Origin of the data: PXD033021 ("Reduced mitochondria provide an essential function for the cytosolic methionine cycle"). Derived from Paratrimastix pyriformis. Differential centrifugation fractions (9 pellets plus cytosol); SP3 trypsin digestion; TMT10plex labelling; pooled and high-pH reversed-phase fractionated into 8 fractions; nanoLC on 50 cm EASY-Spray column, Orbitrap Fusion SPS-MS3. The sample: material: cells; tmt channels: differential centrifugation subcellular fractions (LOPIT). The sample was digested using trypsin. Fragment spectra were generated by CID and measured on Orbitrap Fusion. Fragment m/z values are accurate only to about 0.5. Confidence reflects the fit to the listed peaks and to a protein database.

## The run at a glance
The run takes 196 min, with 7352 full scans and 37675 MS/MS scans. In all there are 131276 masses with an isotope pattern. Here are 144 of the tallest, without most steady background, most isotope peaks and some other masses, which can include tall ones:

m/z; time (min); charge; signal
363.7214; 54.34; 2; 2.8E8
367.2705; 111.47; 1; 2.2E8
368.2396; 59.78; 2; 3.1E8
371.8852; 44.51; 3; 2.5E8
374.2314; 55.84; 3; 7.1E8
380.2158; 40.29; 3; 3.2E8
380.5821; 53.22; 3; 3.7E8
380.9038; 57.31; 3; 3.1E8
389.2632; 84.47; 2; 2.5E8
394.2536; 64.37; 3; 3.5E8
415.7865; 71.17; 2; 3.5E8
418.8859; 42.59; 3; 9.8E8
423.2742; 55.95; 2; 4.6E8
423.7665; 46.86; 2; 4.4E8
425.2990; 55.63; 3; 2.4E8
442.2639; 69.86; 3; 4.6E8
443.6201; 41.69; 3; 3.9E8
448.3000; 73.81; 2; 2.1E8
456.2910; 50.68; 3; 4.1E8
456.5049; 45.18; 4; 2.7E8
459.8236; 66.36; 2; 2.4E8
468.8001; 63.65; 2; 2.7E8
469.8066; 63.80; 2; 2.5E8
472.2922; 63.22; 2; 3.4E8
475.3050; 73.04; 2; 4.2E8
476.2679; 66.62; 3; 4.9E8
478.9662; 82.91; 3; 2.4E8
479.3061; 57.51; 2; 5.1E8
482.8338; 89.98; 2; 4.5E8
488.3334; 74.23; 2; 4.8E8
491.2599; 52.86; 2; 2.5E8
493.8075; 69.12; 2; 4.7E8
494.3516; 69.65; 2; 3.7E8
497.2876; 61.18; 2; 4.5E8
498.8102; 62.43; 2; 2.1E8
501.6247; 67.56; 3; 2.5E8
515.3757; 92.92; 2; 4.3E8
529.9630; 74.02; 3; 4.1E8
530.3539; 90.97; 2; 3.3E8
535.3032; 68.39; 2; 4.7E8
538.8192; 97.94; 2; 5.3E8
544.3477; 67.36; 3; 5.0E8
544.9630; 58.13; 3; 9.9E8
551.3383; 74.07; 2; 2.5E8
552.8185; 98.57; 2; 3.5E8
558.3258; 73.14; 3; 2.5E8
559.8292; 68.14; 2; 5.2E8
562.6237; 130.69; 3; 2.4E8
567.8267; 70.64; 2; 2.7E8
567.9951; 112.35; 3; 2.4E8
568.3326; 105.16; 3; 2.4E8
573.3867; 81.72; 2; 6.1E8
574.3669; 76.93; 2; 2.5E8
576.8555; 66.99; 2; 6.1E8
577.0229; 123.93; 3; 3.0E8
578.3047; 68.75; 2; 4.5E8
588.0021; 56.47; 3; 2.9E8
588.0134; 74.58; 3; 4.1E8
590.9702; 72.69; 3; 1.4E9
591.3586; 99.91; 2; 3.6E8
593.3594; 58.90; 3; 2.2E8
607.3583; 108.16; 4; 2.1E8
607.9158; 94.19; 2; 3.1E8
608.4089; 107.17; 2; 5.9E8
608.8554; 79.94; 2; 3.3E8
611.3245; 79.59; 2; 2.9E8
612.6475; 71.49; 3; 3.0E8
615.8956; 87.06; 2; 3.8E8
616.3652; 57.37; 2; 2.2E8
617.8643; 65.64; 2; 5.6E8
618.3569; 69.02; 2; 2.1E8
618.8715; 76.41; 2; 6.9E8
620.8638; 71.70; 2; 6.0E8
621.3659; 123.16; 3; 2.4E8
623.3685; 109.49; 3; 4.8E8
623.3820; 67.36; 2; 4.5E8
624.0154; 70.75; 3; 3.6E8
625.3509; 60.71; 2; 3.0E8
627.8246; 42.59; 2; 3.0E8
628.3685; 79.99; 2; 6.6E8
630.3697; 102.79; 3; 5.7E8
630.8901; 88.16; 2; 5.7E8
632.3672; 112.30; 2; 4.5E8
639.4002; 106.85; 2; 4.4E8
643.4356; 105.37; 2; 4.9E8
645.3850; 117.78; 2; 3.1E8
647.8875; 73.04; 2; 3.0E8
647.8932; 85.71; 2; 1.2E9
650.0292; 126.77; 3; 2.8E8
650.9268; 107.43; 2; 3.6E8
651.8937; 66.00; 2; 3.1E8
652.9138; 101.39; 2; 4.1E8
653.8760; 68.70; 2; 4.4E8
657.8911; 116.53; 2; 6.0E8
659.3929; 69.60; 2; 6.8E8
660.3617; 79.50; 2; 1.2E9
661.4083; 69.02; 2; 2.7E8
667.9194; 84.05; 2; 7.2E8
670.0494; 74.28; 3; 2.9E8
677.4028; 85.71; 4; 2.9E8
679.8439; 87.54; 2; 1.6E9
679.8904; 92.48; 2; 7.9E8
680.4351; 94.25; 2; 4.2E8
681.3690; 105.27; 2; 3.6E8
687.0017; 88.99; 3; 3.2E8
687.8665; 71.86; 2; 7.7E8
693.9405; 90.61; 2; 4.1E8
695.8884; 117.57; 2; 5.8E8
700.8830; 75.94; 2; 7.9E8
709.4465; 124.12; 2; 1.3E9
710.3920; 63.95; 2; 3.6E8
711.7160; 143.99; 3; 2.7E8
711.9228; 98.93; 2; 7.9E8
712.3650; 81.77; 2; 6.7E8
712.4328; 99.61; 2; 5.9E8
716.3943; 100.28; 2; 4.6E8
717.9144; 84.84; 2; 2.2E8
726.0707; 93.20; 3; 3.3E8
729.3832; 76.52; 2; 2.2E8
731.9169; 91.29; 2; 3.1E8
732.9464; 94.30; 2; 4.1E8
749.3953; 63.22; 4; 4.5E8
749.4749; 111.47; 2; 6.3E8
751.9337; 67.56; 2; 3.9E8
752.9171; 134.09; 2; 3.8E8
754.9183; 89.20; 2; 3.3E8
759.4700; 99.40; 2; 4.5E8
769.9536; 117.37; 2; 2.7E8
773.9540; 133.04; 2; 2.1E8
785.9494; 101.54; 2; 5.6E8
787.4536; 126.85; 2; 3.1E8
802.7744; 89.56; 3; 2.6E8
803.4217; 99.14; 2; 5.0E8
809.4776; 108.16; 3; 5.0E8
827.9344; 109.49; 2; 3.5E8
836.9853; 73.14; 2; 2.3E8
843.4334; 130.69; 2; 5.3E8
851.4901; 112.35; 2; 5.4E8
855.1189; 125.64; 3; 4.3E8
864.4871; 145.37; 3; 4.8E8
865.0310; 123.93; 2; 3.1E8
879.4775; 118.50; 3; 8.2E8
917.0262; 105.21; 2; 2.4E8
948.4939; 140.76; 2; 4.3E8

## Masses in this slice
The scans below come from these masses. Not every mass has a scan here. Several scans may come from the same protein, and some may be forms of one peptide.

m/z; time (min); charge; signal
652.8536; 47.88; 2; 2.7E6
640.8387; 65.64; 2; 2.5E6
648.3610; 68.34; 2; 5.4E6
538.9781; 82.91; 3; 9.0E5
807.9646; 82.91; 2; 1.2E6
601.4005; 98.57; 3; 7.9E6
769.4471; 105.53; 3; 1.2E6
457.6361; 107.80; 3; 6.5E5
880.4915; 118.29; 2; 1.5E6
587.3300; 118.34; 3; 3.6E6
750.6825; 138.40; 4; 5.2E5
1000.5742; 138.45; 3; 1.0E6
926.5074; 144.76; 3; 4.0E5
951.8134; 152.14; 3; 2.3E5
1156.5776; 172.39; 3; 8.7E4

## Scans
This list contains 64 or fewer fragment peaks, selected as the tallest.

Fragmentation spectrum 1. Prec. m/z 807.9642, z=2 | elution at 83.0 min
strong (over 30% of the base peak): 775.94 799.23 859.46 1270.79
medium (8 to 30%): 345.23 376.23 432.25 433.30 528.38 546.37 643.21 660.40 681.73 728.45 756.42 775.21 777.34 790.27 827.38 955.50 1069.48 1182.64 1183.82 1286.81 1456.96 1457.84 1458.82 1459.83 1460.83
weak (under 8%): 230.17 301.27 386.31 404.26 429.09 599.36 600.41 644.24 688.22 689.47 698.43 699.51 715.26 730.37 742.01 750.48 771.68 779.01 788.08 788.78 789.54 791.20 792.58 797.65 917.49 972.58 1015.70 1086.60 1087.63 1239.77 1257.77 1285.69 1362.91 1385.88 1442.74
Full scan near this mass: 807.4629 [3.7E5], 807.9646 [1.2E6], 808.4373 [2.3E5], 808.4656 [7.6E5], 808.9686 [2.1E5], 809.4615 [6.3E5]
What it could be: {"[TMT6plex]-DSPNIAQNLGK[TMT6plex]": 0.99}
Protein: IQ motif (PAPYR_3025, A0ABQ8UNM7)
Assignments:
376.23  y1+
433.30  y2+
546.37  y3+
660.40  y4+
859.46  y6+
972.58  y7+
1086.60  y8+
1183.82  y9+
1270.79  y10+
345.23  b1+
432.25  b2+
643.21  b4+
756.42  b5+
827.38  b6+
955.50  b7+
1069.48  b8+
1182.64  b9+
1239.77  b10+
528.38  y3-H2O+
404.26  a2+
728.45  a5+
799.23  precursor-H2O++
644.24  b4+ isotope

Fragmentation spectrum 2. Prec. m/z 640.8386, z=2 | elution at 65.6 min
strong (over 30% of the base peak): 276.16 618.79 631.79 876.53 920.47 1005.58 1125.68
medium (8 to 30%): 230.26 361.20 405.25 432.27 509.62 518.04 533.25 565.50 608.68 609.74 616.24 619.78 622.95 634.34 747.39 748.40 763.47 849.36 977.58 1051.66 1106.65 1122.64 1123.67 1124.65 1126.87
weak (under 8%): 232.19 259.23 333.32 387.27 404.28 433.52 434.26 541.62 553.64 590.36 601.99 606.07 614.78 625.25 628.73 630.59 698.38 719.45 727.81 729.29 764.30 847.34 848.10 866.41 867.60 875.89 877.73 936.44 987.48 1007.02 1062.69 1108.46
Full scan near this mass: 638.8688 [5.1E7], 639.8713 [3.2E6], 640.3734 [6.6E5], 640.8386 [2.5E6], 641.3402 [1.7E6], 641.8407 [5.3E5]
What it could be: {"[TMT6plex]-MATTLEETR": 0.99}
Protein: Coiled-coil domain-containing protein (DUF2037) (PAPYR_3287, A0ABQ8UQC3)
Assignments:
276.16  y2+
405.25  y3+
748.40  y6+
849.36  y7+
920.47  y8+
361.20  b1+
432.27  b2+
533.25  b3+
634.34  b4+
747.39  b5+
876.53  b6+
1005.58  b7+
1106.65  b8+
387.27  y3-H2O+
616.24  b4-H2O+
987.48  b7-H2O+
333.32  a1+
404.28  a2+
719.45  a5+
631.79  precursor-H2O++
877.73  b6+ isotope

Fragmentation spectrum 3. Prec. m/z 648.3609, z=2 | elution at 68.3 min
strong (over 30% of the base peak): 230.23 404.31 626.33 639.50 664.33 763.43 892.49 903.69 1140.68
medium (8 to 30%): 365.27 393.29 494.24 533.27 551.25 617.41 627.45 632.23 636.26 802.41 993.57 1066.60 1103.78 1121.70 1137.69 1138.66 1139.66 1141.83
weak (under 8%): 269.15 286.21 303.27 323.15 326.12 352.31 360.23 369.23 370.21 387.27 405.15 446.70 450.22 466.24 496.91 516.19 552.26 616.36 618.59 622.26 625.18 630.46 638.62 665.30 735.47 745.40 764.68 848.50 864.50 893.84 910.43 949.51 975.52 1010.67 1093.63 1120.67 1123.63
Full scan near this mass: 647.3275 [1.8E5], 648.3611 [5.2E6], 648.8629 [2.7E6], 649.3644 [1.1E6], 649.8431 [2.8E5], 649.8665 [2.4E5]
What it could be: {"[TMT6plex]-YTGLVETQR": 0.99}
Protein: Coiled-coil domain-containing protein (DUF2037) (PAPYR_3287, A0ABQ8UQC3)
Assignments:
303.27  y2+
404.31  y3+
632.23  y5+
802.41  y7+
903.69  y8+
393.29  b1+
494.24  b2+
551.25  b3+
664.33  b4+
763.43  b5+
892.49  b6+
993.57  b7+
1121.70  b8+
286.21  y2-NH3+
387.27  y3-NH3+
516.19  y4-NH3+
975.52  b7-H2O+
365.27  a1+
466.24  a2+
735.47  a5+
864.50  a6+
1093.63  a8+
533.27  y4+ or b3-H2O+
639.50  precursor-H2O++
405.15  y3+ isotope
552.26  b3+ isotope
665.30  b4+ isotope

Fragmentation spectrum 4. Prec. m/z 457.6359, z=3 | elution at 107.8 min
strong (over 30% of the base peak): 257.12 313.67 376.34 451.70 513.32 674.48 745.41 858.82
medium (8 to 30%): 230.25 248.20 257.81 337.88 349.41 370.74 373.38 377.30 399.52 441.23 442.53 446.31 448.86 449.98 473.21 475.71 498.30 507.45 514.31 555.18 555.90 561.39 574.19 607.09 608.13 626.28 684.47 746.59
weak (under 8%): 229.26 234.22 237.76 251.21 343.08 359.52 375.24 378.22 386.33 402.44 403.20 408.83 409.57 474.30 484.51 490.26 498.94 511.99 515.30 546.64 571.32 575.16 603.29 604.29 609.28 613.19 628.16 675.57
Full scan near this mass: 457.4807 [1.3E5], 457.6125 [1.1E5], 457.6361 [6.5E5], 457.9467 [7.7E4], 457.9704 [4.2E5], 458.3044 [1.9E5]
What it could be: {"[TMT6plex]-IFALALHK[TMT6plex]": 0.99}
Protein: ELMOD3 protein (PAPYR_5868, A0ABQ8UGU4)
Assignments:
376.34  y1+
513.32  y2+
257.12  y2++
313.67  y3++
349.41  y4++
441.23  y6++
490.26  b2+
561.39  b3+
674.48  b4+
337.88  b4++
745.41  b5+
373.38  b5++
498.30  b7++
451.70  precursor-H2O+++
377.30  y1+ isotope
514.31  y2+ isotope
675.57  b4+ isotope
746.59  b5+ isotope

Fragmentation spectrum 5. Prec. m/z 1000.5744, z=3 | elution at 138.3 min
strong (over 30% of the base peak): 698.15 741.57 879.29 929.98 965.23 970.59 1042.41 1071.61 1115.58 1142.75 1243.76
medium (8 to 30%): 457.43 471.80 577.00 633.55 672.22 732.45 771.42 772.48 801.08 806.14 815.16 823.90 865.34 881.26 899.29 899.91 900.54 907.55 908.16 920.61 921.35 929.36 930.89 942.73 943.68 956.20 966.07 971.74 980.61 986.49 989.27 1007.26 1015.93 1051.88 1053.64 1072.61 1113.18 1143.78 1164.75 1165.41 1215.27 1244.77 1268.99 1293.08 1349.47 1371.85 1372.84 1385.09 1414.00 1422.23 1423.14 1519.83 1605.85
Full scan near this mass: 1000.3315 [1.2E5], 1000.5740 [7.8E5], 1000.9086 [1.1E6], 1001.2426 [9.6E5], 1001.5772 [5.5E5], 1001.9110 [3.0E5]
What it could be: {"[TMT6plex]-NLQK[TMT6plex]PLLESFQTATAQVQQLAGR": 0.99}
Protein: Coiled-coil domain-containing protein (DUF2037) (PAPYR_3287, A0ABQ8UQC3)
Assignments:
771.42  y7+
970.59  y9+
1071.61  y10+
1142.75  y11+
1243.76  y12+
1371.85  y13+
1605.85  y15+
457.43  b2+
942.73  b4+
471.80  b4++
577.00  b6++
633.55  b7++
698.15  b8++
741.57  b9++
815.16  b10++
879.29  b11++
929.98  b12++
965.23  b13++
1015.93  b14++
1115.58  b16++
1164.75  b17++
1293.08  b19++
1349.47  b20++
1385.09  b21++
1053.64  y10-H2O+
920.61  b12-H2O++
956.20  b13-H2O++
1042.41  b15-H2O++
806.14  y20+++ or b10-H2O++
772.48  y7+ isotope
943.68  b4+ isotope
971.74  y9+ isotope
1072.61  y10+ isotope
1143.78  y11+ isotope
1244.77  y12+ isotope
1372.84  y13+ isotope

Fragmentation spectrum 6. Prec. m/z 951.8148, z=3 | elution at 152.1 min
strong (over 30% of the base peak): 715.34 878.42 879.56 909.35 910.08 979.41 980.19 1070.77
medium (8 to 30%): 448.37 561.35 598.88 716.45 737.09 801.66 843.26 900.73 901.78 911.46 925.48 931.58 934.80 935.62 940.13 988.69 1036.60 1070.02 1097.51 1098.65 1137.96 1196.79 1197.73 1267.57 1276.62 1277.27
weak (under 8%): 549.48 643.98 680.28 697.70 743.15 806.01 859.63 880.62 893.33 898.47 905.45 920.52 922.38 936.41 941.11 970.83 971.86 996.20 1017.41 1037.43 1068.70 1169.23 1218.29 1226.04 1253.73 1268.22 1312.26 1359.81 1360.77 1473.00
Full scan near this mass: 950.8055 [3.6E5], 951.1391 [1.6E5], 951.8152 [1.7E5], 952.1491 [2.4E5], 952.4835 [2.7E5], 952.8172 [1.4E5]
What it could be: {"[TMT6plex]-GGGDQGPLWVYLEDTSAYPTTIAGR": 0.90}
Protein: Serine/threonine-protein kinase EDR1 (PAPYR_1625, A0ABQ8UV07)
Assignments:
715.34  y7+
878.42  y8+
1036.60  y10+
911.46  b8+
1097.51  b9+
598.88  b10++
737.09  b12++
801.66  b13++
909.35  b15++
988.69  b17++
1070.02  b18++
1169.23  b20++
1276.62  b22++
979.41  b17-H2O++
1267.57  b22-H2O++ or b22-NH3++
716.45  y7+ isotope
879.56  y8+ isotope
1037.43  y10+ isotope
1098.65  b9+ isotope

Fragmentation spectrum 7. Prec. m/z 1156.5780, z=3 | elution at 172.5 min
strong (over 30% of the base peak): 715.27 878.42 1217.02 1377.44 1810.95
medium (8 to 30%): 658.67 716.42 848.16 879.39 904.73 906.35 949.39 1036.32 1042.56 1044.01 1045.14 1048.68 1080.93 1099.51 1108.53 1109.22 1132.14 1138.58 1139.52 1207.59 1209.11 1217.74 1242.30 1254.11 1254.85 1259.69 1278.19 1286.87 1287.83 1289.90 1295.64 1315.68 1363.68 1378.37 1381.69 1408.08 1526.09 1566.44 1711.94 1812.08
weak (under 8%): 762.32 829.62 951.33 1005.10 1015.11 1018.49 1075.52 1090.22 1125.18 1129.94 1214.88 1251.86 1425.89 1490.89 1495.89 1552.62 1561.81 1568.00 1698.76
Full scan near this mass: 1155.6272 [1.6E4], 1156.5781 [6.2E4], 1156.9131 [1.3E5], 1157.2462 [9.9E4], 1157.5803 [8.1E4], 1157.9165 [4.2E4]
Compared with scan 6, the neutral mass is about 614.29 Da heavier. Shared peaks include that scan's y7+, y8+ and y10+. Moved by the same mass, divided by the ion's charge: scan 6's b9+ to 1711.94 (b15+ here), b10++ to 906.35 (b16++ here), b12++ to 1044.01 (b18++ here), b13++ to 1108.53 (b19++ here), b17++ to 1295.64 (b23++ here).
What it could be: {"[TMT6plex]-LLTGDDGGGDQGPLWVYLEDTSAYPTTIAGR": 0.90}
Protein: Serine/threonine-protein kinase EDR1 (PAPYR_1625, A0ABQ8UV07)
Assignments:
715.27  y7+
878.42  y8+
949.39  y9+
1036.32  y10+
1381.69  y13+
829.62  y15++
1315.68  b12+
1711.94  b15+
1810.95  b16+
906.35  b16++
1044.01  b18++
1108.53  b19++
1217.02  b21++
1295.64  b23++
1377.44  b24++
1425.89  b25++
1018.49  y10-H2O+
1363.68  y13-H2O+
1099.51  b19-H2O++
1207.59  b21-H2O++
1286.87  b23-H2O++
716.42  y7+ isotope
879.39  y8+ isotope
1812.08  b16+ isotope

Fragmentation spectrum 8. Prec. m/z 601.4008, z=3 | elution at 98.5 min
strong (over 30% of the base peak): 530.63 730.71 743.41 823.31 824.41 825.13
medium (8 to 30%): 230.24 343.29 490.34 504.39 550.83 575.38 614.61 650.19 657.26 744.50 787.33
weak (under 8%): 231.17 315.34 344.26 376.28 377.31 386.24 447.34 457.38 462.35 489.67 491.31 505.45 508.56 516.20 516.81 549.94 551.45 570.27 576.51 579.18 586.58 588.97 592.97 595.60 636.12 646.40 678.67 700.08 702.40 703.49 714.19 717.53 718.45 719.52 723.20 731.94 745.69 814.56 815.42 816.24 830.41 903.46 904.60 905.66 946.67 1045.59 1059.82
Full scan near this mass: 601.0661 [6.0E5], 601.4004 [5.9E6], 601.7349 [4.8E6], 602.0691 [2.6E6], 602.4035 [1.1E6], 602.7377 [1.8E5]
What it could be: {"[TMT6plex]-LFIVK[TMT6plex]PAAGAK[TMT6plex]": 0.99}
Protein: Uncharacterized protein (PAPYR_3144, A0ABQ8UMX9)
Assignments:
376.28  y1+
447.34  y2+
504.39  y3+
575.38  y4+
646.40  y5+
743.41  y6+
550.83  y7++
657.26  y9++
730.71  y10++
343.29  b1+
490.34  b2+
702.40  b4+
530.63  b5++
614.61  b7++
650.19  b8++
678.67  b9++
714.19  b10++
377.31  y1+ isotope
491.31  b2+ isotope
505.45  y3+ isotope
576.51  y4+ isotope
703.49  b4+ isotope
744.50  y6+ isotope

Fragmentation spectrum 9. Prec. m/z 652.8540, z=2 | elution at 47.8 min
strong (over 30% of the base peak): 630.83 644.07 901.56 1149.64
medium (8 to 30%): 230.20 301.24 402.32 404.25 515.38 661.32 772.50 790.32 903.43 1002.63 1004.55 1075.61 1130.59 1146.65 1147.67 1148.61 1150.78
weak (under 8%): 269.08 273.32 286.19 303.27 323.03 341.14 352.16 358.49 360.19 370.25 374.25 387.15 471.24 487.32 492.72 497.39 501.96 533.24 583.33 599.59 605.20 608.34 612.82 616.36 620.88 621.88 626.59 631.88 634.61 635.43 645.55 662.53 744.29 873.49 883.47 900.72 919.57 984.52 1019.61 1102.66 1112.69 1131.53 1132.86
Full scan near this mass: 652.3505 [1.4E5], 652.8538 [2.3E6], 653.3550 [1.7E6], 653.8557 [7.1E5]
What it could be: {"[TMT6plex]-ATLEQETQR": 0.99}
Protein: Coiled-coil domain-containing protein (DUF2037) (PAPYR_3287, A0ABQ8UQC3)
Assignments:
303.27  y2+
404.25  y3+
533.24  y4+
661.32  y5+
790.32  y6+
903.43  y7+
1004.55  y8+
301.24  b1+
402.32  b2+
515.38  b3+
772.50  b5+
901.56  b6+
1002.63  b7+
1130.59  b8+
286.19  y2-NH3+
497.39  b3-H2O+
883.47  b6-H2O+
984.52  b7-H2O+
1112.69  b8-H2O+
273.32  a1+
374.25  a2+
487.32  a3+
616.36  a4+
873.49  a6+
1102.66  a8+
644.07  precursor-H2O++
1131.53  b8+ isotope

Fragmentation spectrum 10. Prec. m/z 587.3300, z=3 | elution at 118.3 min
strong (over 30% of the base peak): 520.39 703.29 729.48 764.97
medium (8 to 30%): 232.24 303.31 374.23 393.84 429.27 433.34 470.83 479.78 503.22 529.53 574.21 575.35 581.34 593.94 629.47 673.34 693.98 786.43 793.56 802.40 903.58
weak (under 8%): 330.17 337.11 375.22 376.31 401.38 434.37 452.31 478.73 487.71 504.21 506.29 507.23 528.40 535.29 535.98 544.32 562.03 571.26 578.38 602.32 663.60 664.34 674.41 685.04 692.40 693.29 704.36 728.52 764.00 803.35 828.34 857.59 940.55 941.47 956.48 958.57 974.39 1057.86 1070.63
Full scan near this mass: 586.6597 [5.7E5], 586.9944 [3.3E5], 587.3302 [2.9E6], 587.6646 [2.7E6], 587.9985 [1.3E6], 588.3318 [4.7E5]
What it could be: {"[TMT6plex]-LTSAAIATVEAEAAGR": 0.99}
Protein: Uncharacterized protein (PAPYR_3144, A0ABQ8UMX9)
Assignments:
232.24  y2+
303.31  y3+
374.23  y4+
503.22  y5+
574.21  y6+
703.29  y7+
802.40  y8+
903.58  y9+
452.31  y9++
974.39  y10+
487.71  y10++
602.32  b4+
673.34  b5+
786.43  b6+
393.84  b6++
857.59  b7+
429.27  b7++
958.57  b8+
479.78  b8++
529.53  b9++
593.94  b10++
629.47  b11++
693.98  b12++
729.48  b13++
764.97  b14++
793.56  b15++
956.48  y10-H2O+
478.73  y10-H2O++
535.29  y11-H2O++
940.55  b8-H2O+
470.83  b8-H2O++
520.39  b9-H2O++
581.34  precursor-H2O+++
375.22  y4+ isotope
504.21  y5+ isotope
674.41  b5+ isotope
704.36  y7+ isotope
803.35  y8+ isotope
941.47  b8-H2O+ isotope

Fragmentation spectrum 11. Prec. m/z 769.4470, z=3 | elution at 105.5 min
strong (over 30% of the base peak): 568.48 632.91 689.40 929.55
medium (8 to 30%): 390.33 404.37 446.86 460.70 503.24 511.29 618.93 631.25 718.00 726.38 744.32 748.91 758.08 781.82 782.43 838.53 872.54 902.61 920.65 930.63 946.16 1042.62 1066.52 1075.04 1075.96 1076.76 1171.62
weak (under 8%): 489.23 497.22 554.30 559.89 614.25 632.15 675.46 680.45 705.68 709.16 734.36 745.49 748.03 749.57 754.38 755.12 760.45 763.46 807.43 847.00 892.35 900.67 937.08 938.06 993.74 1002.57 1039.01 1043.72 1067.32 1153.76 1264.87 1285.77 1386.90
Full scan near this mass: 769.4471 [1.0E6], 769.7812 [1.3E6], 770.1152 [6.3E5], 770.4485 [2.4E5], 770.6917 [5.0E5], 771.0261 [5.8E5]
What it could be: {"[TMT6plex]-K[TMT6plex]GYLTNELGQLQSLQR": 0.99}
Protein: Coiled-coil domain-containing protein (DUF2037) (PAPYR_3287, A0ABQ8UQC3)
Assignments:
503.24  y4+
631.25  y5+
744.32  y6+
872.54  y7+
929.55  y8+
1042.62  y9+
1171.62  y10+
1285.77  y11+
1386.90  y12+
807.43  b3+
404.37  b3++
920.65  b4+
460.70  b4++
511.29  b5++
568.48  b6++
1264.87  b7+
632.91  b7++
689.40  b8++
718.00  b9++
781.82  b10++
838.53  b11++
946.16  b13++
1002.57  b14++
1066.52  b15++
614.25  y5-NH3+
726.38  y6-H2O+
680.45  b8-H2O++
937.08  b13-H2O++
902.61  b12++ or b4-H2O+
632.15  y5+ isotope
745.49  y6+ isotope
930.63  y8+ isotope
1043.72  y9+ isotope

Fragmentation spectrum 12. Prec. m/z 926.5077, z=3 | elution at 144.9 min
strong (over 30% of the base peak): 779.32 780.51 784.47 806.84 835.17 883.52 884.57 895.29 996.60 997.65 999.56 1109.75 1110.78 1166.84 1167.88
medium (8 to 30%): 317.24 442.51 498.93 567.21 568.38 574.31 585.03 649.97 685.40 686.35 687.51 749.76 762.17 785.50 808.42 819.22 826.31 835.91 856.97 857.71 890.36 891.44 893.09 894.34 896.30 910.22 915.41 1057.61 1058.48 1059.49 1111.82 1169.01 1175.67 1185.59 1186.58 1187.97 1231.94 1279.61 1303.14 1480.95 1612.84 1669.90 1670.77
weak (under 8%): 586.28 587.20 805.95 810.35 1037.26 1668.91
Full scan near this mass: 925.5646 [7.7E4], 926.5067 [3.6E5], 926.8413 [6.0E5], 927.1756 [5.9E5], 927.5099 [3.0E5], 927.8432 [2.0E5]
What it could be: {"[TMT6plex]-IENVVVLLGPTDLQYDPDHIAAR": 0.99}
Protein: Vacuolar protein sorting-associated protein 13C (PAPYR_3398, A0ABQ8UUH1)
Assignments:
317.24  y3+
567.21  y5+
779.32  y7+
894.34  y8+
1057.61  y9+
1185.59  y10+
649.97  y11++
806.84  y14++
1668.91  y15+
835.17  y15++
997.65  y18++
685.40  b4+
784.47  b5+
883.52  b6+
442.51  b6++
996.60  b7+
498.93  b7++
1109.75  b8+
1166.84  b9+
568.38  y5+ isotope
686.35  b4+ isotope
780.51  y7+ isotope
785.50  b5+ isotope

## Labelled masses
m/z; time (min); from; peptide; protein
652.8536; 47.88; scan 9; [TMT6plex]-ATLEQETQR; Coiled-coil domain-containing protein (DUF2037) (A0ABQ8UQC3)
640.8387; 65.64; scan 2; [TMT6plex]-MATTLEETR; Coiled-coil domain-containing protein (DUF2037) (A0ABQ8UQC3)
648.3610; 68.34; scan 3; [TMT6plex]-YTGLVETQR; Coiled-coil domain-containing protein (DUF2037) (A0ABQ8UQC3)
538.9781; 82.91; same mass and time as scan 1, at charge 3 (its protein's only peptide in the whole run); [TMT6plex]-DSPNIAQNLGK[TMT6plex]; IQ motif (A0ABQ8UNM7) (rests on one peptide)
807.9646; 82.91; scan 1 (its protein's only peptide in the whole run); [TMT6plex]-DSPNIAQNLGK[TMT6plex]; IQ motif (A0ABQ8UNM7) (rests on one peptide)
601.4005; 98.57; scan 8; [TMT6plex]-LFIVK[TMT6plex]PAAGAK[TMT6plex]; Uncharacterized protein (A0ABQ8UMX9)
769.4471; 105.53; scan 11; [TMT6plex]-K[TMT6plex]GYLTNELGQLQSLQR; Coiled-coil domain-containing protein (DUF2037) (A0ABQ8UQC3)
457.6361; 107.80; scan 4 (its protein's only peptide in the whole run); [TMT6plex]-IFALALHK[TMT6plex]; ELMOD3 protein (A0ABQ8UGU4) (rests on one peptide)
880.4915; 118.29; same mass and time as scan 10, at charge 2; [TMT6plex]-LTSAAIATVEAEAAGR; Uncharacterized protein (A0ABQ8UMX9)
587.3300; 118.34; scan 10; [TMT6plex]-LTSAAIATVEAEAAGR; Uncharacterized protein (A0ABQ8UMX9)
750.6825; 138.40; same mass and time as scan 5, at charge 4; [TMT6plex]-NLQK[TMT6plex]PLLESFQTATAQVQQLAGR; Coiled-coil domain-containing protein (DUF2037) (A0ABQ8UQC3)
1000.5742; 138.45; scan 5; [TMT6plex]-NLQK[TMT6plex]PLLESFQTATAQVQQLAGR; Coiled-coil domain-containing protein (DUF2037) (A0ABQ8UQC3)
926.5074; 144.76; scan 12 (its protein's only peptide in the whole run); [TMT6plex]-IENVVVLLGPTDLQYDPDHIAAR; Vacuolar protein sorting-associated protein 13C (A0ABQ8UUH1) (rests on one peptide)
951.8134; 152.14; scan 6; [TMT6plex]-GGGDQGPLWVYLEDTSAYPTTIAGR; Serine/threonine-protein kinase EDR1 (A0ABQ8UV07)
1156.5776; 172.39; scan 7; [TMT6plex]-LLTGDDGGGDQGPLWVYLEDTSAYPTTIAGR; Serine/threonine-protein kinase EDR1 (A0ABQ8UV07)

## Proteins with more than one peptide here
- Scans 2, 3, 5, 9 and 11: 5 peptides of Coiled-coil domain-containing protein (DUF2037) (PAPYR_3287, A0ABQ8UQC3). These scans cover residues 477-485, 530-538, 577-592, 602-624 and 643-651 of its 768 residues.
- Scans 6 and 7: 2 peptides of Serine/threonine-protein kinase EDR1 (PAPYR_1625, A0ABQ8UV07). These scans cover residues 1052-1082 of its 1587 residues.
- Scans 8 and 10: 2 peptides of Uncharacterized protein (PAPYR_3144, A0ABQ8UMX9). These scans cover residues 38-53 and 61-71 of its 82 residues.